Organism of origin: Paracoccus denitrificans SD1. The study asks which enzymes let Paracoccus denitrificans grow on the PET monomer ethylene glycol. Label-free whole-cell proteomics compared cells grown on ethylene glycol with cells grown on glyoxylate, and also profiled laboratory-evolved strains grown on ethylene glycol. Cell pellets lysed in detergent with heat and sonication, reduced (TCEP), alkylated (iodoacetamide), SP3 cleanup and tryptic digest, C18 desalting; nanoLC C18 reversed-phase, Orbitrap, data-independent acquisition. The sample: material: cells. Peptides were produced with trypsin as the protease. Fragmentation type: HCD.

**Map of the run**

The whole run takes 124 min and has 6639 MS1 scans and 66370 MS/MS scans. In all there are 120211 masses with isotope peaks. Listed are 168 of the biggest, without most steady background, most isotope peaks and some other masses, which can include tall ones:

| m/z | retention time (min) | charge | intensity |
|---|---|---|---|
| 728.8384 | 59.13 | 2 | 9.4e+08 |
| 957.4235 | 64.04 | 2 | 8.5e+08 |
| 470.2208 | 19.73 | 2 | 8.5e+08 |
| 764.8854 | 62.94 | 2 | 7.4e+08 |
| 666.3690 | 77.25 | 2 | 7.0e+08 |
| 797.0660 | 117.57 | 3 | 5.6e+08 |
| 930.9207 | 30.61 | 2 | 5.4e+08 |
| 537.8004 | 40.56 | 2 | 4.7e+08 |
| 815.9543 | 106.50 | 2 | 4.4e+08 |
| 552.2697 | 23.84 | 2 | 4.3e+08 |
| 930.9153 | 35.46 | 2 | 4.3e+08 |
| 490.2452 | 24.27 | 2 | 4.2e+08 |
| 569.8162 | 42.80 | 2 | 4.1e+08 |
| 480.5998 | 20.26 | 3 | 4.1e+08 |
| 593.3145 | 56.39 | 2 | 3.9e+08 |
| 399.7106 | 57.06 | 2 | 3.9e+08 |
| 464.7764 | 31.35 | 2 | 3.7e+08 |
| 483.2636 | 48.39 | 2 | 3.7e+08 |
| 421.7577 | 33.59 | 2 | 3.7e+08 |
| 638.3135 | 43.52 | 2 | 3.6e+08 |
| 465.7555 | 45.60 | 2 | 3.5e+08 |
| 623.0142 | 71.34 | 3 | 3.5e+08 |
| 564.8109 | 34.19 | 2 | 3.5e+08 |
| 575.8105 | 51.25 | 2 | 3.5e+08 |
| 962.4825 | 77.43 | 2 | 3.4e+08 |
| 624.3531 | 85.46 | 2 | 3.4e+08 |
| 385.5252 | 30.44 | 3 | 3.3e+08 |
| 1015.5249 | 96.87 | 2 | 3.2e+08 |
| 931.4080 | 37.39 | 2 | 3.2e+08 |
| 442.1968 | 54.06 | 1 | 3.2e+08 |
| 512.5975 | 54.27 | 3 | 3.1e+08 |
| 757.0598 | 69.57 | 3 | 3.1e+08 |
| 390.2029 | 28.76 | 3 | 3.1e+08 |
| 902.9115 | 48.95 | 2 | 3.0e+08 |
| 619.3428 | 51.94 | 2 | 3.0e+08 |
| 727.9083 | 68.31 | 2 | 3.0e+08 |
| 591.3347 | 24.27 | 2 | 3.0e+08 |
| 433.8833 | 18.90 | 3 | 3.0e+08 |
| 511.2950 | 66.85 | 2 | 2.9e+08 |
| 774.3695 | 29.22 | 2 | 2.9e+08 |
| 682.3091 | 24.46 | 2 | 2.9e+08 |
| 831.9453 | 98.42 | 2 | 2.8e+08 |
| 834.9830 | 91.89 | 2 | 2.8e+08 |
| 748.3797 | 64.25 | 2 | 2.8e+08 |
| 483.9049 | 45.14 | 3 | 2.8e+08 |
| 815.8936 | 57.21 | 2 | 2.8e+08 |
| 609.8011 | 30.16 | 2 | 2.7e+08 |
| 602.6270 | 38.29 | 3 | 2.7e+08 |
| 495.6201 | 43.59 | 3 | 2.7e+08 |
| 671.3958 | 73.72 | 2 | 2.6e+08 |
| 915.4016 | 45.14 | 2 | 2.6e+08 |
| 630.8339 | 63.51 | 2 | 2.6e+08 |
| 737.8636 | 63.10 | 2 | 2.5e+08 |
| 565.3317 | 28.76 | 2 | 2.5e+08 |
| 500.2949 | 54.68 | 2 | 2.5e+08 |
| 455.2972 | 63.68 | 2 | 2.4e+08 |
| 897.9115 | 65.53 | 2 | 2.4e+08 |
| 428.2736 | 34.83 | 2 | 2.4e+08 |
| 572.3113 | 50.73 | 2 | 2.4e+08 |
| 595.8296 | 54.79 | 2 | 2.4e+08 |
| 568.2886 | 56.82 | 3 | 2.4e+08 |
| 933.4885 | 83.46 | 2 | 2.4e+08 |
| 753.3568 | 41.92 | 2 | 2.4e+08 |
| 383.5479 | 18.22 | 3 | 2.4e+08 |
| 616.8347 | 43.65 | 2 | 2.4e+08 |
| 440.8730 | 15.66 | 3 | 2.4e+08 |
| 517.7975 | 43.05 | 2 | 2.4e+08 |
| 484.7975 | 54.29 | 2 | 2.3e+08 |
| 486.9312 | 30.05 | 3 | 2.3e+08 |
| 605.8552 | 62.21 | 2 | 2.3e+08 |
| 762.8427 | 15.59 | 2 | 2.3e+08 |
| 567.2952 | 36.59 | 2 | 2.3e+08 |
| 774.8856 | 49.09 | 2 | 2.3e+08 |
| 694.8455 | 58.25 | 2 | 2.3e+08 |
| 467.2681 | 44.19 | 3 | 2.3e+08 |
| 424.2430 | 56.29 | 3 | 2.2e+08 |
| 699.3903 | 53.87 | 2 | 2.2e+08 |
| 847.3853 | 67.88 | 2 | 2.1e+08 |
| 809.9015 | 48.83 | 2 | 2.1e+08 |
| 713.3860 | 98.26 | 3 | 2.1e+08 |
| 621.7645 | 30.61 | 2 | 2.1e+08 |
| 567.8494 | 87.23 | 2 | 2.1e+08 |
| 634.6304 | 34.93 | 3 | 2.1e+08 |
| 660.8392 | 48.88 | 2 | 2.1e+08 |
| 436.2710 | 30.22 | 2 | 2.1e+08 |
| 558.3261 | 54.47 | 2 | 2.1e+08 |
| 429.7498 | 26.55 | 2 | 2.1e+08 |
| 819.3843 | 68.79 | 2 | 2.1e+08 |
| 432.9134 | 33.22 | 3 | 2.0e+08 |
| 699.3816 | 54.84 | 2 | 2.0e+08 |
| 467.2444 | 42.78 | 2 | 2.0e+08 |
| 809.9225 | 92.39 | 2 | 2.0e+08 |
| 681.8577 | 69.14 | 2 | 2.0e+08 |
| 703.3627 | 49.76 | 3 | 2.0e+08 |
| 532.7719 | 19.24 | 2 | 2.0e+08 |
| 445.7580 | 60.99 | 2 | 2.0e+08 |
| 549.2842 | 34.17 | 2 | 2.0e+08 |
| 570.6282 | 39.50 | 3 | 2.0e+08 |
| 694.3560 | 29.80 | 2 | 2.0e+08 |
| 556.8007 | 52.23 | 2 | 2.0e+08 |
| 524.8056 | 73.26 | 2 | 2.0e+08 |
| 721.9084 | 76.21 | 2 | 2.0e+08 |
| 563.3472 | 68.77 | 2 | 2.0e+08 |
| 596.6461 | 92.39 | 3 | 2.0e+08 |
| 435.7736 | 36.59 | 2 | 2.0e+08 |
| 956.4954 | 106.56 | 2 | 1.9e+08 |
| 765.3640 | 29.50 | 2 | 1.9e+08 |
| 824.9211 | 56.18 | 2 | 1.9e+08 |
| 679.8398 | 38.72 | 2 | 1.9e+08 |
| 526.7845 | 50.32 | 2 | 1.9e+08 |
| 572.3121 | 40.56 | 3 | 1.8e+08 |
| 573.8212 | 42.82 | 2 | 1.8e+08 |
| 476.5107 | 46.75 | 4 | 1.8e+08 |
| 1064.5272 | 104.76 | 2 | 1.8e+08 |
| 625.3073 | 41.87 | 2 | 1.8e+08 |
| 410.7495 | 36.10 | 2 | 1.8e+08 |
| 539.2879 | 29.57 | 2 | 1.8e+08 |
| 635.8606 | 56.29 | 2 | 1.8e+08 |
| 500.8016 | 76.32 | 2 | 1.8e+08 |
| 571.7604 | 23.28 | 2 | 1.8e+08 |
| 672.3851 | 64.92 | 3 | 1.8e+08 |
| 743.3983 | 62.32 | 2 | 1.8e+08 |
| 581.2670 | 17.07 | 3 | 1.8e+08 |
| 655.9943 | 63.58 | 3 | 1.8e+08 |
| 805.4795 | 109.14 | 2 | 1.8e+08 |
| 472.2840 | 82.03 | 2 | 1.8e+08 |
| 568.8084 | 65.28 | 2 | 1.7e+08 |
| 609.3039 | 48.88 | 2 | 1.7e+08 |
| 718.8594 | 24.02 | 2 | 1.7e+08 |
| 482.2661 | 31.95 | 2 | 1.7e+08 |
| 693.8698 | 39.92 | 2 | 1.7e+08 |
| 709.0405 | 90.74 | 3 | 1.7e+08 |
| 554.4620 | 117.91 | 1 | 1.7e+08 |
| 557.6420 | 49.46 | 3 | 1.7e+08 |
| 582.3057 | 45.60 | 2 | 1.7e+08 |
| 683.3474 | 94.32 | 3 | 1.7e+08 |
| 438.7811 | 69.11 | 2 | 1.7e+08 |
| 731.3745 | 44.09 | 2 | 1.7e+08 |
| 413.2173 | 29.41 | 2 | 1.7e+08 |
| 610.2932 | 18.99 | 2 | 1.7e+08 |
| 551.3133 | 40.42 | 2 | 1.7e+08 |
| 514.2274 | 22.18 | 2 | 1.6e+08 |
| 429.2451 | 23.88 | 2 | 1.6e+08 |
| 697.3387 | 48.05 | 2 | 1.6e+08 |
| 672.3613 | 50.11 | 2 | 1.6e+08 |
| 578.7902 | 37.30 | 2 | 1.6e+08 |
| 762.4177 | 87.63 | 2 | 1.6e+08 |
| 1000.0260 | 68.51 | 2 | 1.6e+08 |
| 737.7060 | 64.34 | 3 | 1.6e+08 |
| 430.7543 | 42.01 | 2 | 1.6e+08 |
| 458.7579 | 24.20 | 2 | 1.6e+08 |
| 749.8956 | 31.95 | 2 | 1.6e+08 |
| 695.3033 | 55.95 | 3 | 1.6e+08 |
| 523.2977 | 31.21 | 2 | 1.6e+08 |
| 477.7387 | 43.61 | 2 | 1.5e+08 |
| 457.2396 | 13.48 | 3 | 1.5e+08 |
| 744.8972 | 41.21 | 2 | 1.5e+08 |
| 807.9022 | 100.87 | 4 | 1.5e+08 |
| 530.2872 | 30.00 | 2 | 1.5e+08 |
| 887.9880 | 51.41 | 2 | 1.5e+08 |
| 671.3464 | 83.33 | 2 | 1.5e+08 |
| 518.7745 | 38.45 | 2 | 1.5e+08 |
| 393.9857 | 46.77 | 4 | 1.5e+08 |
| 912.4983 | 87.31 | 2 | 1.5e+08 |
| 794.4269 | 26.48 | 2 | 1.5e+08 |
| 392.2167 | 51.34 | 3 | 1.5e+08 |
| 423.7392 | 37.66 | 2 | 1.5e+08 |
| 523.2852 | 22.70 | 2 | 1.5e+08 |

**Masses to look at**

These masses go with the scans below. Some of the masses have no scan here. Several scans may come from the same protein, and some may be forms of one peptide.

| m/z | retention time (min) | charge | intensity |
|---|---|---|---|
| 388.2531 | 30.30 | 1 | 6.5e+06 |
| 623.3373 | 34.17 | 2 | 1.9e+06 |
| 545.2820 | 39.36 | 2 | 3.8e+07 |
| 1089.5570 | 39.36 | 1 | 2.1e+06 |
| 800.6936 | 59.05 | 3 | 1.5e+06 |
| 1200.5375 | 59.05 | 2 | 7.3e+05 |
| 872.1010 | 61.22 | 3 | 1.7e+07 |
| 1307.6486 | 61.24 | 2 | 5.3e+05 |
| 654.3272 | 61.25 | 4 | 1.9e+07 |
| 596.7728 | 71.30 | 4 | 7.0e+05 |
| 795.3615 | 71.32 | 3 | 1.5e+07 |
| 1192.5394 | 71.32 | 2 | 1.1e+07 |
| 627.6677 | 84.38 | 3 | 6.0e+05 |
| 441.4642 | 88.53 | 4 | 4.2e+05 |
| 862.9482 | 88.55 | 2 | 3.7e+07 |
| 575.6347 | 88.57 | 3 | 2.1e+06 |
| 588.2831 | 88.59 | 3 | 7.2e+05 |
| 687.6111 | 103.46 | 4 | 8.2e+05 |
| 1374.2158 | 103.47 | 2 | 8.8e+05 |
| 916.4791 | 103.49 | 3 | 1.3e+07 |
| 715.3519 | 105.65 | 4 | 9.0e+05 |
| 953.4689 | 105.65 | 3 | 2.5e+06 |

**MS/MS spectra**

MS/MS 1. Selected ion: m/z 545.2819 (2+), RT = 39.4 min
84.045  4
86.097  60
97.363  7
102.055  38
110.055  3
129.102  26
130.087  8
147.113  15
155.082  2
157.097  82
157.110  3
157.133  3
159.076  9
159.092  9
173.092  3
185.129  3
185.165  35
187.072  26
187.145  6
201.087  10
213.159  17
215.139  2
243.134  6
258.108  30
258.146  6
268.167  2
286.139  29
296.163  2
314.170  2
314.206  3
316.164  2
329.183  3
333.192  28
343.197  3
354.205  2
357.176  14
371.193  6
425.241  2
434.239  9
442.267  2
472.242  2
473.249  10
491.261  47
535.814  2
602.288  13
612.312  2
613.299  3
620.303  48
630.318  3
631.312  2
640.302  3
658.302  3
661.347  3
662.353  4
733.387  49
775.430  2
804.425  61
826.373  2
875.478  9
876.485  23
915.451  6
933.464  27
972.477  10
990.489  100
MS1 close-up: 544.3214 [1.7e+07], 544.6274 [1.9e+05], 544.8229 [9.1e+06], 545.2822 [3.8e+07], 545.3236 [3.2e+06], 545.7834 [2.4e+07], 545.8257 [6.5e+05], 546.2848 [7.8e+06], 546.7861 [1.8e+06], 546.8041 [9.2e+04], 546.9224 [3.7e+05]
Peak annotations: y1 at 147.11, y2 at 333.19, y3 at 434.24, y4 at 491.26, y5 at 620.30, y6 at 733.39, y7 at 804.43, y8 at 933.46, y9 at 990.49, b2 at 157.10, b3 at 286.14, b4 at 357.18, y1-NH3 at 130.09, y2-NH3 at 316.16, y4-H2O at 473.25, y5-H2O at 602.29, y8-H2O at 915.45, y9-H2O at 972.48, a2 at 129.10, a3 at 258.15, a4 at 329.18, internal AL-CO at 157.13, internal GT at 159.08, internal EA-CO at 173.09, internal AL at 185.13, internal GE at 187.07, internal EA at 201.09, internal LE-CO at 215.14, internal LE at 243.13, internal GEA at 258.11, internal EAL-H2O at 296.16, internal EAL at 314.17, internal GEAL at 371.19, imm(E-H2O) at 84.05, imm(L/I) at 86.10, imm(E) at 102.06, imm(W) at 159.09
Possible identities:
* VGEALEGTWK - 99%

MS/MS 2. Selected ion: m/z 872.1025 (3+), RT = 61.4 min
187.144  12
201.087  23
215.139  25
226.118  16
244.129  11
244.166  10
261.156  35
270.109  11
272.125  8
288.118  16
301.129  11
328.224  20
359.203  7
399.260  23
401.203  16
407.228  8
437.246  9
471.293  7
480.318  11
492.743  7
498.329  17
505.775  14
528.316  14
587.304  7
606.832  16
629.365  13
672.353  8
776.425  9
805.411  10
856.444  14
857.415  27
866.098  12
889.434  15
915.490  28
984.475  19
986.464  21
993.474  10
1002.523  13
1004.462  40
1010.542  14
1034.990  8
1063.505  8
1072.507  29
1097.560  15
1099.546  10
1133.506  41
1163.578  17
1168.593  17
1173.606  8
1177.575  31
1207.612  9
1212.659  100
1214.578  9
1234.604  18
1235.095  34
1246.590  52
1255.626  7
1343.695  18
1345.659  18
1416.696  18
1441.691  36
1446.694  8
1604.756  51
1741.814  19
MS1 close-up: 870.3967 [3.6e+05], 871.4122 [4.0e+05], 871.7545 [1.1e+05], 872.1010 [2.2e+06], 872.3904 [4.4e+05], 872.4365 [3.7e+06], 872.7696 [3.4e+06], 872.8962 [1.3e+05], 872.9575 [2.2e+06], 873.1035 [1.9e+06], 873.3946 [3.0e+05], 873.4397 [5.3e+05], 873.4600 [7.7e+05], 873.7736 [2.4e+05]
Peak annotations: y2 at 261.16, y4 at 471.29, y5 at 528.32, y6 at 629.37, y7 at 776.43, y8^2 at 437.25, y9 at 1010.54, y9^2 at 505.78, y10 at 1173.61, y10^2 at 587.30, y13 at 1446.69, y22^2 at 1207.61, y22^3 at 805.41, b2 at 201.09, b3 at 272.13, b9 at 984.48, b9^2 at 492.74, b10 at 1097.56, b11 at 1168.59, b12 at 1255.63, b14 at 1441.69, b15 at 1604.76, b16 at 1741.81, b18^2 at 993.47, b20^2 at 1072.51, b22^2 at 1177.58, b23^2 at 1234.60, y21-NH3^2 at 1163.58, b19-H2O^2 at 1034.99, b20-H2O^2 at 1063.51, a3 at 244.13, precursor-H2O^3 at 866.10, internal YH at 301.13, b23^2 iso1 at 1235.10
Possible identities:
* AEAEALRDQIASGEYHPFTGPLNK - 99%
Another precursor seems to contribute: GTEIMPLSPGTTSLPSR (2+), giving b3 at 288.12, y3 at 359.20, b4 at 401.20, y9 at 915.49, y10 at 1002.52, y12 at 1212.66, y13 at 1343.70

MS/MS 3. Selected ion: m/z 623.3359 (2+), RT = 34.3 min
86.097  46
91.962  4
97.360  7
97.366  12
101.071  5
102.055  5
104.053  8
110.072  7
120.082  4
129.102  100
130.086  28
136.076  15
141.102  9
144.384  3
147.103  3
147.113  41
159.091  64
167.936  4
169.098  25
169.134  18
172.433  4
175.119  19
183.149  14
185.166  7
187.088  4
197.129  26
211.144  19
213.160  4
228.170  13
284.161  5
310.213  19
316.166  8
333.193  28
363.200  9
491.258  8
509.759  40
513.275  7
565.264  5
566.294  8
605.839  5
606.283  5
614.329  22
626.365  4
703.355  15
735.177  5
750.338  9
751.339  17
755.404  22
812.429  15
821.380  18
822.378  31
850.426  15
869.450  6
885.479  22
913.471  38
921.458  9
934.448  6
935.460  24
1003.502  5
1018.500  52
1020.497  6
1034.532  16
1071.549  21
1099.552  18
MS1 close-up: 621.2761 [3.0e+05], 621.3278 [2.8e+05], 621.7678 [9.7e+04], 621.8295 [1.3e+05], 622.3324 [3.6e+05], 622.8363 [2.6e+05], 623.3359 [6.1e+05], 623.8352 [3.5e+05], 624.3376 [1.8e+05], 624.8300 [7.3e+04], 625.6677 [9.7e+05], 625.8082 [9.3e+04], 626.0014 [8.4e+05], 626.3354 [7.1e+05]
Against scan 1, this peptide measures about 156.11 Da heavier. Shared peaks include scan 1's y1, y2 and y4. Moved by the same mass: scan 1's b4 to 513.28 (b5 here).
Peak annotations: y1 at 147.11, y2 at 333.19, y4 at 491.26, b5 at 513.28, b6 at 626.37, b7 at 755.40, b8 at 812.43, b9 at 913.47, b10 at 1099.55, y1-H2O at 129.10, y1-NH3 at 130.09, y2-NH3 at 316.17, y10-H2O at 1071.55, a9 at 885.48, precursor-H2O^2 at 614.33, imm(L/I) at 86.10, imm(E) at 102.06, imm(W) at 159.09
Possible identities:
* RVGEALEGTWK - 65%

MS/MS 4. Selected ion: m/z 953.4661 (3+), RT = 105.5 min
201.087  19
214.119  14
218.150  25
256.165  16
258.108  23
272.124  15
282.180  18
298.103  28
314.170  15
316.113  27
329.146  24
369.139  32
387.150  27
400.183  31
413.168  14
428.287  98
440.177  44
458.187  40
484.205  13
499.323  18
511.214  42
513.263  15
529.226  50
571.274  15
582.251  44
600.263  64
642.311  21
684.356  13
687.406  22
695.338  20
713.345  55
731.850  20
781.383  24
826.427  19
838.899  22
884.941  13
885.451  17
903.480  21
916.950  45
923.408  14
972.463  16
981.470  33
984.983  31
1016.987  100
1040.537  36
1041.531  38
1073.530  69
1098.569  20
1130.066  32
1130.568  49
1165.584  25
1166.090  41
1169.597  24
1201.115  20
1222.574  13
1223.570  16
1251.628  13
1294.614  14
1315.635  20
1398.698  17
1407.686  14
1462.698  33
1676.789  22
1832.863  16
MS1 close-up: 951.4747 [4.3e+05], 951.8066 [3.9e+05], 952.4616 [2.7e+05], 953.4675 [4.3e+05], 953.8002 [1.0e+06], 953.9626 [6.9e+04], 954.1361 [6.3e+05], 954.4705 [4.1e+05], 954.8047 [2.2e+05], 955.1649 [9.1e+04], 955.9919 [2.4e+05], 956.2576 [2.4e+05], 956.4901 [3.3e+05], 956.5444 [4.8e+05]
Peak annotations: y2 at 218.15, y4 at 428.29, y5 at 499.32, y7 at 687.41, y9 at 903.48, y10 at 1040.54, y12 at 1315.64, y13 at 1462.70, y13^2 at 731.85, y14^2 at 781.38, y15 at 1676.79, y15^2 at 838.90, y17 at 1832.86, y17^2 at 916.95, y18^2 at 981.47, y19^2 at 1016.99, y20^2 at 1073.53, y21^2 at 1130.07, y22^2 at 1165.58, y23^2 at 1201.12, b2 at 201.09, b3 at 316.11, b4 at 387.15, b5 at 458.19, b6 at 529.23, b7 at 600.26, b8 at 713.35, b9 at 826.43, y12-CH4SO at 1251.63, y13-CH4SO at 1398.70, y17-CH4SO^2 at 884.94, y18-H2O^2 at 972.46, y19-CH4SO^2 at 984.98, y20-CH4SO^2 at 1041.53, b3-H2O at 298.10, b4-H2O at 369.14, b5-H2O at 440.18, b6-H2O at 511.21, b7-H2O at 582.25, b8-H2O at 695.34, internal AAA at 214.12, internal AAL at 256.17, internal ADA at 258.11, internal GVD at 272.12, internal APL at 282.18, internal IAE at 314.17, internal ADAA at 329.15, y21^2 iso1 at 1130.57, y22^2 iso1 at 1166.09
Possible identities:
* EADAAAALIAEGVDVFM(ox)QHTDSTAPLAK - 99%

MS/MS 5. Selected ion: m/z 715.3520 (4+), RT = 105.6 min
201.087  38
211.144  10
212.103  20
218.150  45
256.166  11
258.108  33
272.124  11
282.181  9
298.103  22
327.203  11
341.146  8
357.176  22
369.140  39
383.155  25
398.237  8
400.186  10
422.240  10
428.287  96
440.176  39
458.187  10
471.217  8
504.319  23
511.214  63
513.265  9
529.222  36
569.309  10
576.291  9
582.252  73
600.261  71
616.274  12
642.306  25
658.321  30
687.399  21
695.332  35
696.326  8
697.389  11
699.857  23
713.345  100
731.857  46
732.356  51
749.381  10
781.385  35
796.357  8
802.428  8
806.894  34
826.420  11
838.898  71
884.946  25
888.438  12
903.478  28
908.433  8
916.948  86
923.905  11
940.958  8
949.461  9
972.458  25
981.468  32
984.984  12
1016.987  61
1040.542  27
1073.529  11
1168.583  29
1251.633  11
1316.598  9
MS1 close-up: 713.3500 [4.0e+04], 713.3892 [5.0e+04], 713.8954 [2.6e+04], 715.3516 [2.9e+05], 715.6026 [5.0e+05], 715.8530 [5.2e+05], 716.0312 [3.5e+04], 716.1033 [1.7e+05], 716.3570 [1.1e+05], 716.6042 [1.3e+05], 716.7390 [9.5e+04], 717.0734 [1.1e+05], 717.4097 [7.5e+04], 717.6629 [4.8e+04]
The same neutral mass as scan 4, at another charge and at about the same time. Recurring here: that scan's y10, y13^2, y14^2, y15^2, y17^2, y18^2, y19^2 and y20^2.
Peak annotations: y2 at 218.15, y4 at 428.29, y7 at 687.40, y8 at 802.43, y9 at 903.48, y10 at 1040.54, y11 at 1168.58, y12^2 at 658.32, y13^2 at 731.86, y14^2 at 781.39, y15^2 at 838.90, y16^2 at 888.44, y17^2 at 916.95, y18^2 at 981.47, y19^2 at 1016.99, y20^2 at 1073.53, b2 at 201.09, b5 at 458.19, b6 at 529.22, b7 at 600.26, b8 at 713.35, b9 at 826.42, y11-NH3^2 at 576.29, y12-CH4SO at 1251.63, y13-CH4SO^2 at 699.86, y17-CH4SO^2 at 884.95, y17-NH3^2 at 908.43, y18-H2O^2 at 972.46, y19-CH4SO^2 at 984.98, b3-H2O at 298.10, b4-H2O at 369.14, b5-H2O at 440.18, b6-H2O at 511.21, b7-H2O at 582.25, b8-H2O at 695.33, internal PL at 211.14, internal AAL at 256.17, internal ADA at 258.11, internal GVD at 272.12, internal APL at 282.18, internal AAAL at 327.20, internal AEGV at 357.18, y13^2 iso1 at 732.36
Possible identities:
* EADAAAALIAEGVDVFM(ox)QHTDSTAPLAK - 99%

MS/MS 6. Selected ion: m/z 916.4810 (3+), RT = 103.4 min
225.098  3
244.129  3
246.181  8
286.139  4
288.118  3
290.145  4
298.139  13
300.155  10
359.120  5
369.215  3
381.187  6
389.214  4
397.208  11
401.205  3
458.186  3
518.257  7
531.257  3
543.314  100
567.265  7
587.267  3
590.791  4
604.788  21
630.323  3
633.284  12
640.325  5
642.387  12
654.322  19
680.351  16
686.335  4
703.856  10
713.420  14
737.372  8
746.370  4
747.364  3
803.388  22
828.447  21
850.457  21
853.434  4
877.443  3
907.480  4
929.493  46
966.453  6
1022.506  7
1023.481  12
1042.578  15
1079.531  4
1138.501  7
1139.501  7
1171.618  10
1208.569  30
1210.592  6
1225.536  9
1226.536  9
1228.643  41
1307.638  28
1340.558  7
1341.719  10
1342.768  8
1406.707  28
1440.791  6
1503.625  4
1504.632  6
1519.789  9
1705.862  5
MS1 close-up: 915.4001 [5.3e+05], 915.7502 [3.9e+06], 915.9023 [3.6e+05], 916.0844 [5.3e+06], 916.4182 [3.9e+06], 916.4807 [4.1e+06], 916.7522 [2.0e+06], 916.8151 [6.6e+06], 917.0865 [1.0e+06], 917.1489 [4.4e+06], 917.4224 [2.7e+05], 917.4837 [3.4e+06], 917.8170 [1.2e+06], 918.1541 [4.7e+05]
Peak annotations: y2 at 246.18, y5 at 543.31, y6 at 642.39, y7 at 713.42, y8 at 828.45, y9 at 929.49, y10 at 1042.58, y11 at 1171.62, y12 at 1228.64, y13 at 1341.72, y14 at 1440.79, b2 at 225.10, b4 at 381.19, b5 at 567.27, b6 at 680.35, b7 at 737.37, b8 at 850.46, b9 at 907.48, b10 at 1022.51, b11 at 1079.53, b12 at 1208.57, b12^2 at 604.79, b13 at 1307.64, b13^2 at 654.32, b14 at 1406.71, b14^2 at 703.86, b15 at 1519.79, b17 at 1705.86, b17^2 at 853.43, b11-H2O^2 at 531.26, internal IGD at 286.14, internal TDA at 288.12, internal PAE at 298.14, internal IGE at 300.16, internal GDGE at 359.12, internal VPAE at 397.21, internal GEIT at 401.21
Possible identities:
* SHGVWLGIGDGEVVIGEITDAVPAEVK - 99%

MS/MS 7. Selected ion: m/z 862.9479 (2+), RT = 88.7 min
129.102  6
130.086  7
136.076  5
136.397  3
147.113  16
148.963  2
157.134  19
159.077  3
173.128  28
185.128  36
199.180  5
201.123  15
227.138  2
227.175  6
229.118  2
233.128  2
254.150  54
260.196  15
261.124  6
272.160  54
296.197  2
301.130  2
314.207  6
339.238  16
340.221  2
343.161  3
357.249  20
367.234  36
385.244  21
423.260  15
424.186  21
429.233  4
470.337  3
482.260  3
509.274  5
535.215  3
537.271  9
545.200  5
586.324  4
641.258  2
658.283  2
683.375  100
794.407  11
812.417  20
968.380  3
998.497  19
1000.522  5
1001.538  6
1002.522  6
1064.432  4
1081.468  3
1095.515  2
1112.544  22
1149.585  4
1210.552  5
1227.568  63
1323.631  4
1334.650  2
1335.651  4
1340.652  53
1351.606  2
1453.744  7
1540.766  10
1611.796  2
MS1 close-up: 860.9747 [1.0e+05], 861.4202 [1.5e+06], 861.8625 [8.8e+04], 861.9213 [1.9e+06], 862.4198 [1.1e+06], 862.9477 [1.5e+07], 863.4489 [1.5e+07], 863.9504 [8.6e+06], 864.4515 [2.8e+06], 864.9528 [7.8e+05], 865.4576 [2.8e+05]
Peak annotations: y1 at 147.11, y2 at 260.20, y3 at 423.26, y4 at 586.32, y5 at 683.38, y6 at 812.42, y7 at 998.50, y8 at 1112.54, y9 at 1227.57, y10 at 1340.65, y11 at 1453.74, y12 at 1540.77, y13 at 1611.80, b2 at 185.13, b3 at 272.16, b4 at 385.24, y1-H2O at 129.10, y1-NH3 at 130.09, y6-H2O at 794.41, y8-NH3 at 1095.52, y10-NH3 at 1323.63, b3-H2O at 254.15, b4-H2O at 367.23, a2 at 157.13, a4 at 357.25, internal AS at 159.08, internal SI-CO at 173.13, internal II-CO at 199.18, internal SI at 201.12, internal II at 227.18, internal ID at 229.12, internal PY-CO at 233.13, internal PY at 261.12, internal SII-H2O at 296.20, internal NW at 301.13, internal SII at 314.21, internal IDN at 343.16, internal PYY at 424.19, internal SIID at 429.23, internal PYYI at 537.27, internal DNWE at 545.20, imm(Y) at 136.08
Possible identities:
* LASIIDNWEPYYIK - 99%

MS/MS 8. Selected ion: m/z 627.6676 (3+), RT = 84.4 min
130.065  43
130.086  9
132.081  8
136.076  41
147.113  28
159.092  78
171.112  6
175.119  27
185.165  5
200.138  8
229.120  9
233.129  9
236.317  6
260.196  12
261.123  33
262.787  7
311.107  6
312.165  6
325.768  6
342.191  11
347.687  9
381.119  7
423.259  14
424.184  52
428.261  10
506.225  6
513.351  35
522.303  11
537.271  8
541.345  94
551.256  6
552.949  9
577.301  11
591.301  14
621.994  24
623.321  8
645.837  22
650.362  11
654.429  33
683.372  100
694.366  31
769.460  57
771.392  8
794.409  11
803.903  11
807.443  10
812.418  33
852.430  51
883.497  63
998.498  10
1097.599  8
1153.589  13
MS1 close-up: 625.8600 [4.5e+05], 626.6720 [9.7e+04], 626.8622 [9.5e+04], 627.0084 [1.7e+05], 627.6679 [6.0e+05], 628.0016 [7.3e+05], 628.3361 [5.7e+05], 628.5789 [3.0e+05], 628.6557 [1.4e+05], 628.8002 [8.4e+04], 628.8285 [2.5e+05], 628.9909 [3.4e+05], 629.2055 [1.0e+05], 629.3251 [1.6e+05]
Relative to scan 7, the neutral mass is about 156.10 Da heavier. The peaks in common include scan 7's y1, y2, y3, y5, y6 and y7. Shifted by that mass: that scan's b3 to 428.26 (b4 here), b4 to 541.35 (b5 here).
Peak annotations: y1 at 147.11, y2 at 260.20, y3 at 423.26, y5 at 683.37, y5^2 at 342.19, y6 at 812.42, y7 at 998.50, b4 at 428.26, b5 at 541.35, b6 at 654.43, b7 at 769.46, b8 at 883.50, y1-NH3 at 130.09, y6-H2O at 794.41, b10-NH3^2 at 591.30, a5 at 513.35, precursor-NH3^3 at 621.99, internal ID at 229.12, internal PY-CO at 233.13, internal PY at 261.12, internal PYY at 424.18, internal PYYI at 537.27, imm(Y) at 136.08, imm(W) at 159.09
Possible identities:
* RLASIIDNWEPYYIK - 99%

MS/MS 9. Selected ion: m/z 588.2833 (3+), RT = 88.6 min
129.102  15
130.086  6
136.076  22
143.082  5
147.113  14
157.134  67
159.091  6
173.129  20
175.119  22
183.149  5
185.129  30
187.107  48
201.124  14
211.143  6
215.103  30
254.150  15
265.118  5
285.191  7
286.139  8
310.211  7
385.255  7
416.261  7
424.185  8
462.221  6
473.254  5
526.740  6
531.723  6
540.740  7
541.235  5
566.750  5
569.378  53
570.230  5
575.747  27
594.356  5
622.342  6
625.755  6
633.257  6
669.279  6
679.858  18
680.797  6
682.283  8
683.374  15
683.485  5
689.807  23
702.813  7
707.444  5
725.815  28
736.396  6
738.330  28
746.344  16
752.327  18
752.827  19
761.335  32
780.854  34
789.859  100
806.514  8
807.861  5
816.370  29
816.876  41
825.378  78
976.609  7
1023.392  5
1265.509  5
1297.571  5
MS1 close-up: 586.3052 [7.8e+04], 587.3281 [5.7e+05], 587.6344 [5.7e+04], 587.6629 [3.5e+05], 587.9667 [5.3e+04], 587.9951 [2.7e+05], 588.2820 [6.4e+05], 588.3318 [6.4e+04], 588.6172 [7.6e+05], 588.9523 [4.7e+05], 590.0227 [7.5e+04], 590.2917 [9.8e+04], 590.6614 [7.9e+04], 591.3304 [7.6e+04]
Against scan 7, this peptide measures about 37.95 Da heavier. The peaks in common include that scan's b2, y1 and y5. Shifted by that mass: scan 7's y9 to 1265.51.
Peak annotations: y1 at 147.11, y5 at 683.37, y8^2 at 575.75, y9 at 1265.51, y9^2 at 633.26, y10^2 at 689.81, y11^2 at 746.34, y12^2 at 789.86, y13^2 at 825.38, b2 at 185.13, y1-H2O at 129.10, y1-NH3 at 130.09, y10-H2O^2 at 680.80, y12-H2O^2 at 780.85, y13-H2O^2 at 816.37, b3-H2O at 254.15, a2 at 157.13, internal SI-CO at 173.13, internal SI at 201.12, internal PYY at 424.19, imm(Y) at 136.08, imm(W) at 159.09, y13-H2O^2 iso1 at 816.88
Possible identities:
* LASIIDNWEPYYIK with a calcium ion in place of two protons (+37.947 Da) (unlocalised) - 90%

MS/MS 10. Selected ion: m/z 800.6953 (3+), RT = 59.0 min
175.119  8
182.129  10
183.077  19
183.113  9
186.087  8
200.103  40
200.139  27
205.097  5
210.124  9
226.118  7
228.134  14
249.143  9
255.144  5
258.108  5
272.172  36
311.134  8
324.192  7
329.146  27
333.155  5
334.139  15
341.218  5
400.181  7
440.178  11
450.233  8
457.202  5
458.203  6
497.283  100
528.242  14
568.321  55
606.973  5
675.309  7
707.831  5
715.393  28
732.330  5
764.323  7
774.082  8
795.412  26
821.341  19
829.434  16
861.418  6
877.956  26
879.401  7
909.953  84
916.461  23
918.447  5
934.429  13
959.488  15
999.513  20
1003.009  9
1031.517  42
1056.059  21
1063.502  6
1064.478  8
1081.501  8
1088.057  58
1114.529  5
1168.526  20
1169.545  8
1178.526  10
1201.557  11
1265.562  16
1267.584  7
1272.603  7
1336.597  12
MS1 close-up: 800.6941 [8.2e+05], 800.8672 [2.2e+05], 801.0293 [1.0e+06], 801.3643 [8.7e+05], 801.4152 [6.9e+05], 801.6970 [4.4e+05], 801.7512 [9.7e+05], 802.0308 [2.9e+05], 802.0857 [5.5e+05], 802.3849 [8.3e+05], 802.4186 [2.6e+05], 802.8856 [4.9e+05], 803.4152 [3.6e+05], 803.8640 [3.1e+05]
Peak annotations: y1 at 175.12, y2 at 272.17, y4 at 497.28, y4^2 at 249.14, y5 at 568.32, y6 at 715.39, y7 at 829.43, y8 at 916.46, y9 at 1063.50, y10 at 1178.53, y11 at 1265.56, y12 at 1336.60, b2 at 200.10, b3 at 329.15, b4 at 400.18, b5 at 457.20, b6 at 528.24, b7 at 675.31, b8 at 732.33, b9 at 879.40, b11 at 1064.48, y2-NH3 at 255.14, y10-CH4SO at 1114.53, y11-CH4SO at 1201.56, y12-CH4SO at 1272.60, b2-NH3 at 183.08, b3-H2O at 311.13, b5-NH3 at 440.18, internal GQ at 186.09, internal FG at 205.10, internal PQ at 226.12, internal QE at 258.11, internal FGQ at 333.16
Possible identities:
* AQEAGAFGFGQASDM(ox)SNFAPQPR - 99%

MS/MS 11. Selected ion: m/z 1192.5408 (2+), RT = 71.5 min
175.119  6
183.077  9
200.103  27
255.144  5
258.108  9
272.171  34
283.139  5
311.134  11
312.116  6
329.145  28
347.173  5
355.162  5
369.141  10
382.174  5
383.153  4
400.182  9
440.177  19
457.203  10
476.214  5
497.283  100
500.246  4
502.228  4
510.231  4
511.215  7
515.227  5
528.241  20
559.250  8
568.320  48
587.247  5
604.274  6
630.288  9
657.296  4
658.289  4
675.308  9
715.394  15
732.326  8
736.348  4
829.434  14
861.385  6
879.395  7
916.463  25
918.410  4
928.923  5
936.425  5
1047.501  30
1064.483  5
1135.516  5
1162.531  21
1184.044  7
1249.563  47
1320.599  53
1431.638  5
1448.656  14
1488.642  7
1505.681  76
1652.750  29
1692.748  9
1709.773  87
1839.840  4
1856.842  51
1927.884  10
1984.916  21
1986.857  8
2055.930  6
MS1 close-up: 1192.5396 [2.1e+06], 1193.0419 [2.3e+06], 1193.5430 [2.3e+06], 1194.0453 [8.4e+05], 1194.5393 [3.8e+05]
Compared with scan 10, this peptide measures about 16.00 Da lighter. Recurring here: scan 10's b11, y1, y2, y4, y5, y6, y7 and y8. Moved by the same mass: that scan's y9 to 1047.50, y10 to 1162.53, y11 to 1249.56, y12 to 1320.60.
Peak annotations: y1 at 175.12, y2 at 272.17, y4 at 497.28, y5 at 568.32, y6 at 715.39, y7 at 829.43, y8 at 916.46, y9 at 1047.50, y10 at 1162.53, y11 at 1249.56, y12 at 1320.60, y13 at 1448.66, y14 at 1505.68, y15 at 1652.75, y16 at 1709.77, y17 at 1856.84, y17^2 at 928.92, y18 at 1927.88, y20 at 2055.93, b2 at 200.10, b3 at 329.15, b4 at 400.18, b5 at 457.20, b6 at 528.24, b7 at 675.31, b8 at 732.33, b9 at 879.40, b10 at 936.43, b11 at 1064.48, b12 at 1135.52, y2-NH3 at 255.14, y13-NH3 at 1431.64, y14-NH3 at 1488.64, y16-NH3 at 1692.75, b2-NH3 at 183.08, b3-H2O at 311.13, b3-NH3 at 312.12, b4-H2O at 382.17, b4-NH3 at 383.15, b5-NH3 at 440.18, b6-H2O at 510.23, b6-NH3 at 511.22, b7-H2O at 657.30, b7-NH3 at 658.29, b9-H2O at 861.39, b10-H2O at 918.41, a6 at 500.25, internal QE at 258.11, internal AGAF at 347.17
Possible identities:
* AQEAGAFGFGQASDMSNFAPQPR - 99%

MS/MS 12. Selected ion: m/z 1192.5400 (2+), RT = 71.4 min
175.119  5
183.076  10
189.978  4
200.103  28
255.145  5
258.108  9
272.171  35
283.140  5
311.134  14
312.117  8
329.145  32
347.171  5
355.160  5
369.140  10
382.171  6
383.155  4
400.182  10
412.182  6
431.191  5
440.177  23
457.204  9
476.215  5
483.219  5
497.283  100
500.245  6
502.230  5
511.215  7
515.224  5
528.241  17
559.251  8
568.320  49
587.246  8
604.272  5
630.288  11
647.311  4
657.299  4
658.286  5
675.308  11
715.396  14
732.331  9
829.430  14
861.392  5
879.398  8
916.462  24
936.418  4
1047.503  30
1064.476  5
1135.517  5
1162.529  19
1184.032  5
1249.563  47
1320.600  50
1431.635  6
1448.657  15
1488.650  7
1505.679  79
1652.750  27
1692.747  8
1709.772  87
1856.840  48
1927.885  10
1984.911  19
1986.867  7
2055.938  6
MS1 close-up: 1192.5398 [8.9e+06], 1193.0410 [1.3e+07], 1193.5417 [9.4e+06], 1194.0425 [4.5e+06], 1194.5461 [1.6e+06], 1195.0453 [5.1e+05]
The same precursor as scan 11 and at about the same time. Shared peaks include scan 11's y12, y13, y14, y15, y16, y17, y18 and y20.
Peak annotations: y1 at 175.12, y2 at 272.17, y4 at 497.28, y5 at 568.32, y7 at 829.43, y8 at 916.46, y9 at 1047.50, y10 at 1162.53, y11 at 1249.56, y12 at 1320.60, y13 at 1448.66, y14 at 1505.68, y15 at 1652.75, y16 at 1709.77, y17 at 1856.84, y18 at 1927.89, y19 at 1984.91, y20 at 2055.94, b2 at 200.10, b3 at 329.15, b4 at 400.18, b5 at 457.20, b6 at 528.24, b7 at 675.31, b8 at 732.33, b9 at 879.40, b10 at 936.42, b11 at 1064.48, b12 at 1135.52, y2-NH3 at 255.15, y13-NH3 at 1431.64, y14-NH3 at 1488.65, y16-NH3 at 1692.75, b2-NH3 at 183.08, b3-H2O at 311.13, b3-NH3 at 312.12, b4-H2O at 382.17, b4-NH3 at 383.16, b5-NH3 at 440.18, b6-NH3 at 511.22, b7-H2O at 657.30, b7-NH3 at 658.29, b9-H2O at 861.39, a6 at 500.25, a7 at 647.31, precursor-NH3^2 at 1184.03, internal QE at 258.11, internal AGAF at 347.17
Possible identities:
* AQEAGAFGFGQASDMSNFAPQPR - 99%

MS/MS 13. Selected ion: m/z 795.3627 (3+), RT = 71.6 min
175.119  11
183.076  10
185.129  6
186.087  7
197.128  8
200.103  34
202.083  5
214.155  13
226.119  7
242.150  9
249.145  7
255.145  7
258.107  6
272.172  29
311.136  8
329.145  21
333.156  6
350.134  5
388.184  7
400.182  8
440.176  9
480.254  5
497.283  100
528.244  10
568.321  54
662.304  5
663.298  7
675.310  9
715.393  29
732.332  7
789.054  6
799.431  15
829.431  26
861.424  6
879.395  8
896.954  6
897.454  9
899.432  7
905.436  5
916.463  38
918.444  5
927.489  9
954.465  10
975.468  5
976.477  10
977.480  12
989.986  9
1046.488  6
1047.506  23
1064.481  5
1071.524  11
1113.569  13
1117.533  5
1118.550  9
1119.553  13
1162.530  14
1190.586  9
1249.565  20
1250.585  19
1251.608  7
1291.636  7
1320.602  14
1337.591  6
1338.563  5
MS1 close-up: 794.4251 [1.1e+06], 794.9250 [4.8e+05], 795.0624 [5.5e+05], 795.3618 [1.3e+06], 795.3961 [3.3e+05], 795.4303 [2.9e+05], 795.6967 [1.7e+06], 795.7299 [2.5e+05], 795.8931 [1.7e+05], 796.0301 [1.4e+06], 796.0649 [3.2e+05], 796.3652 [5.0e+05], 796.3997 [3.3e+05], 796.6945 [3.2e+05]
The same neutral mass as scan 11, at another charge and at about the same time. Shared peaks include scan 11's y5, y6, y7, y8, y9, y10, y11 and y12.
Peak annotations: y1 at 175.12, y2 at 272.17, y4 at 497.28, y4^2 at 249.15, y5 at 568.32, y6 at 715.39, y7 at 829.43, y8 at 916.46, y9 at 1047.51, y10 at 1162.53, y11 at 1249.57, y12 at 1320.60, b2 at 200.10, b3 at 329.15, b4 at 400.18, b6 at 528.24, b7 at 675.31, b8 at 732.33, b9 at 879.40, b11 at 1064.48, y2-NH3 at 255.15, y4-NH3 at 480.25, y8-NH3 at 899.43, b2-NH3 at 183.08, b3-H2O at 311.14, b5-NH3 at 440.18, internal GQ at 186.09, internal SN at 202.08, internal PQ at 226.12, internal QE at 258.11, internal FGQ at 333.16
Possible identities:
* AQEAGAFGFGQASDMSNFAPQPR - 99%

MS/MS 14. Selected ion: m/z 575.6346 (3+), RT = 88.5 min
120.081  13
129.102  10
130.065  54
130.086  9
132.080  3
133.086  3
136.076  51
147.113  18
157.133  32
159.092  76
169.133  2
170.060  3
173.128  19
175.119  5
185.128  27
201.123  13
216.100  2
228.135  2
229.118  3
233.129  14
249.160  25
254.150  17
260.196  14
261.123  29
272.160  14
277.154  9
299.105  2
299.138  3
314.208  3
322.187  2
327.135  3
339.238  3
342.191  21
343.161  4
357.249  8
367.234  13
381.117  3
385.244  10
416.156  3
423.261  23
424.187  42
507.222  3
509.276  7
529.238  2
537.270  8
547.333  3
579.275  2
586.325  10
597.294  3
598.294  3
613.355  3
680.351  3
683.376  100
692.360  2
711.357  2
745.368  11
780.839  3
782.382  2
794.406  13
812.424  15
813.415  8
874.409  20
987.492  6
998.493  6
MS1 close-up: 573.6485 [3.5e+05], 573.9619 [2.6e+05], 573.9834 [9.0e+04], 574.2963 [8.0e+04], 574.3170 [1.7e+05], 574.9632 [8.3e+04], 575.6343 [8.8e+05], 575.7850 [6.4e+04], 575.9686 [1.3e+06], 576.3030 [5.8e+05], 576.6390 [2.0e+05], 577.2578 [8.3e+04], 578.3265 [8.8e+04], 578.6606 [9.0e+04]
The same neutral mass as scan 7, in a different charge state and at about the same time. The peaks in common include scan 7's b4, y1, y2, y3, y4, y5, y6 and y7.
Peak annotations: y1 at 147.11, y2 at 260.20, y3 at 423.26, y4 at 586.33, y5 at 683.38, y5^2 at 342.19, y6 at 812.42, y7 at 998.49, b2 at 185.13, b3 at 272.16, b4 at 385.24, b6 at 613.36, y1-H2O at 129.10, y1-NH3 at 130.09, y6-H2O at 794.41, b3-H2O at 254.15, b4-H2O at 367.23, a2 at 157.13, a4 at 357.25, internal SI-CO at 173.13, internal SI at 201.12, internal ID at 229.12, internal PY-CO at 233.13, internal YI-CO at 249.16, internal PY at 261.12, internal YI at 277.15, internal YY-CO at 299.14, internal SII at 314.21, internal YY at 327.14, internal IDN at 343.16, internal DNW at 416.16, internal PYY at 424.19, internal IDNW at 529.24, internal PYYI at 537.27, imm(Y) at 136.08, imm(W) at 159.09
Possible identities:
* LASIIDNWEPYYIK - 99%

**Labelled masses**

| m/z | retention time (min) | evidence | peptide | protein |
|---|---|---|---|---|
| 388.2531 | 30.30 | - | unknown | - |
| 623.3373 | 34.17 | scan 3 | RVGEALEGTWK (uncertain) | Nucleoside-binding protein (A1B2W9), if the peptide is right |
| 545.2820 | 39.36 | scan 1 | VGEALEGTWK | Nucleoside-binding protein (A1B2W9) |
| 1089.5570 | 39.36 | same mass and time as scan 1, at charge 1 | VGEALEGTWK | Nucleoside-binding protein (A1B2W9) |
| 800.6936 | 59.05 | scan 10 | AQEAGAFGFGQASDM(ox)SNFAPQPR | Nucleoside-binding protein (A1B2W9) |
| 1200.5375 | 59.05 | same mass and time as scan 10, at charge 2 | AQEAGAFGFGQASDM(ox)SNFAPQPR | Nucleoside-binding protein (A1B2W9) |
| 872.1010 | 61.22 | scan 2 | AEAEALRDQIASGEYHPFTGPLNK | Nucleoside-binding protein (A1B2W9) |
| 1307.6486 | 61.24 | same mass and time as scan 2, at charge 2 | AEAEALRDQIASGEYHPFTGPLNK | Nucleoside-binding protein (A1B2W9) |
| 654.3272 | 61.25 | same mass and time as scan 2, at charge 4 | AEAEALRDQIASGEYHPFTGPLNK | Nucleoside-binding protein (A1B2W9) |
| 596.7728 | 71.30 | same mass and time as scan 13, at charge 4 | AQEAGAFGFGQASDMSNFAPQPR | Nucleoside-binding protein (A1B2W9) |
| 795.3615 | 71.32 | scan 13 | AQEAGAFGFGQASDMSNFAPQPR | Nucleoside-binding protein (A1B2W9) |
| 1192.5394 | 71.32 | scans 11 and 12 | AQEAGAFGFGQASDMSNFAPQPR | Nucleoside-binding protein (A1B2W9) |
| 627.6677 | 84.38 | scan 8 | RLASIIDNWEPYYIK | Nucleoside-binding protein (A1B2W9) |
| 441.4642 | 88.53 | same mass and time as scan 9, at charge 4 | LASIIDNWEPYYIK with a calcium ion in place of two protons (+37.947 Da); the site is not settled | Nucleoside-binding protein (A1B2W9) |
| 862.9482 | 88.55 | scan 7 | LASIIDNWEPYYIK | Nucleoside-binding protein (A1B2W9) |
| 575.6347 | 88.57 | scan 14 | LASIIDNWEPYYIK | Nucleoside-binding protein (A1B2W9) |
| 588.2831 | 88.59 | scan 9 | LASIIDNWEPYYIK with a calcium ion in place of two protons (+37.947 Da) (unlocalised) | Nucleoside-binding protein (A1B2W9) |
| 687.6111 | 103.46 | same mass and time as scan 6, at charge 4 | SHGVWLGIGDGEVVIGEITDAVPAEVK | Nucleoside-binding protein (A1B2W9) |
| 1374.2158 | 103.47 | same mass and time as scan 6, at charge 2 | SHGVWLGIGDGEVVIGEITDAVPAEVK | Nucleoside-binding protein (A1B2W9) |
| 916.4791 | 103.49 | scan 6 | SHGVWLGIGDGEVVIGEITDAVPAEVK | Nucleoside-binding protein (A1B2W9) |
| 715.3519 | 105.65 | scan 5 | EADAAAALIAEGVDVFM(ox)QHTDSTAPLAK | Nucleoside-binding protein (A1B2W9) |
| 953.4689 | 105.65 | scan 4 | EADAAAALIAEGVDVFM(ox)QHTDSTAPLAK | Nucleoside-binding protein (A1B2W9) |

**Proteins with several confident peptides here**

- Scans 1, 2, 4, 5, 6, 7, 8, 9, 10, 11, 12, 13 and 14: 7 peptides of Nucleoside-binding protein (Pden_1766, A1B2W9). These scans cover residues 198-262 and 264-324 of its 358 residues. Scan 3 may belong here too.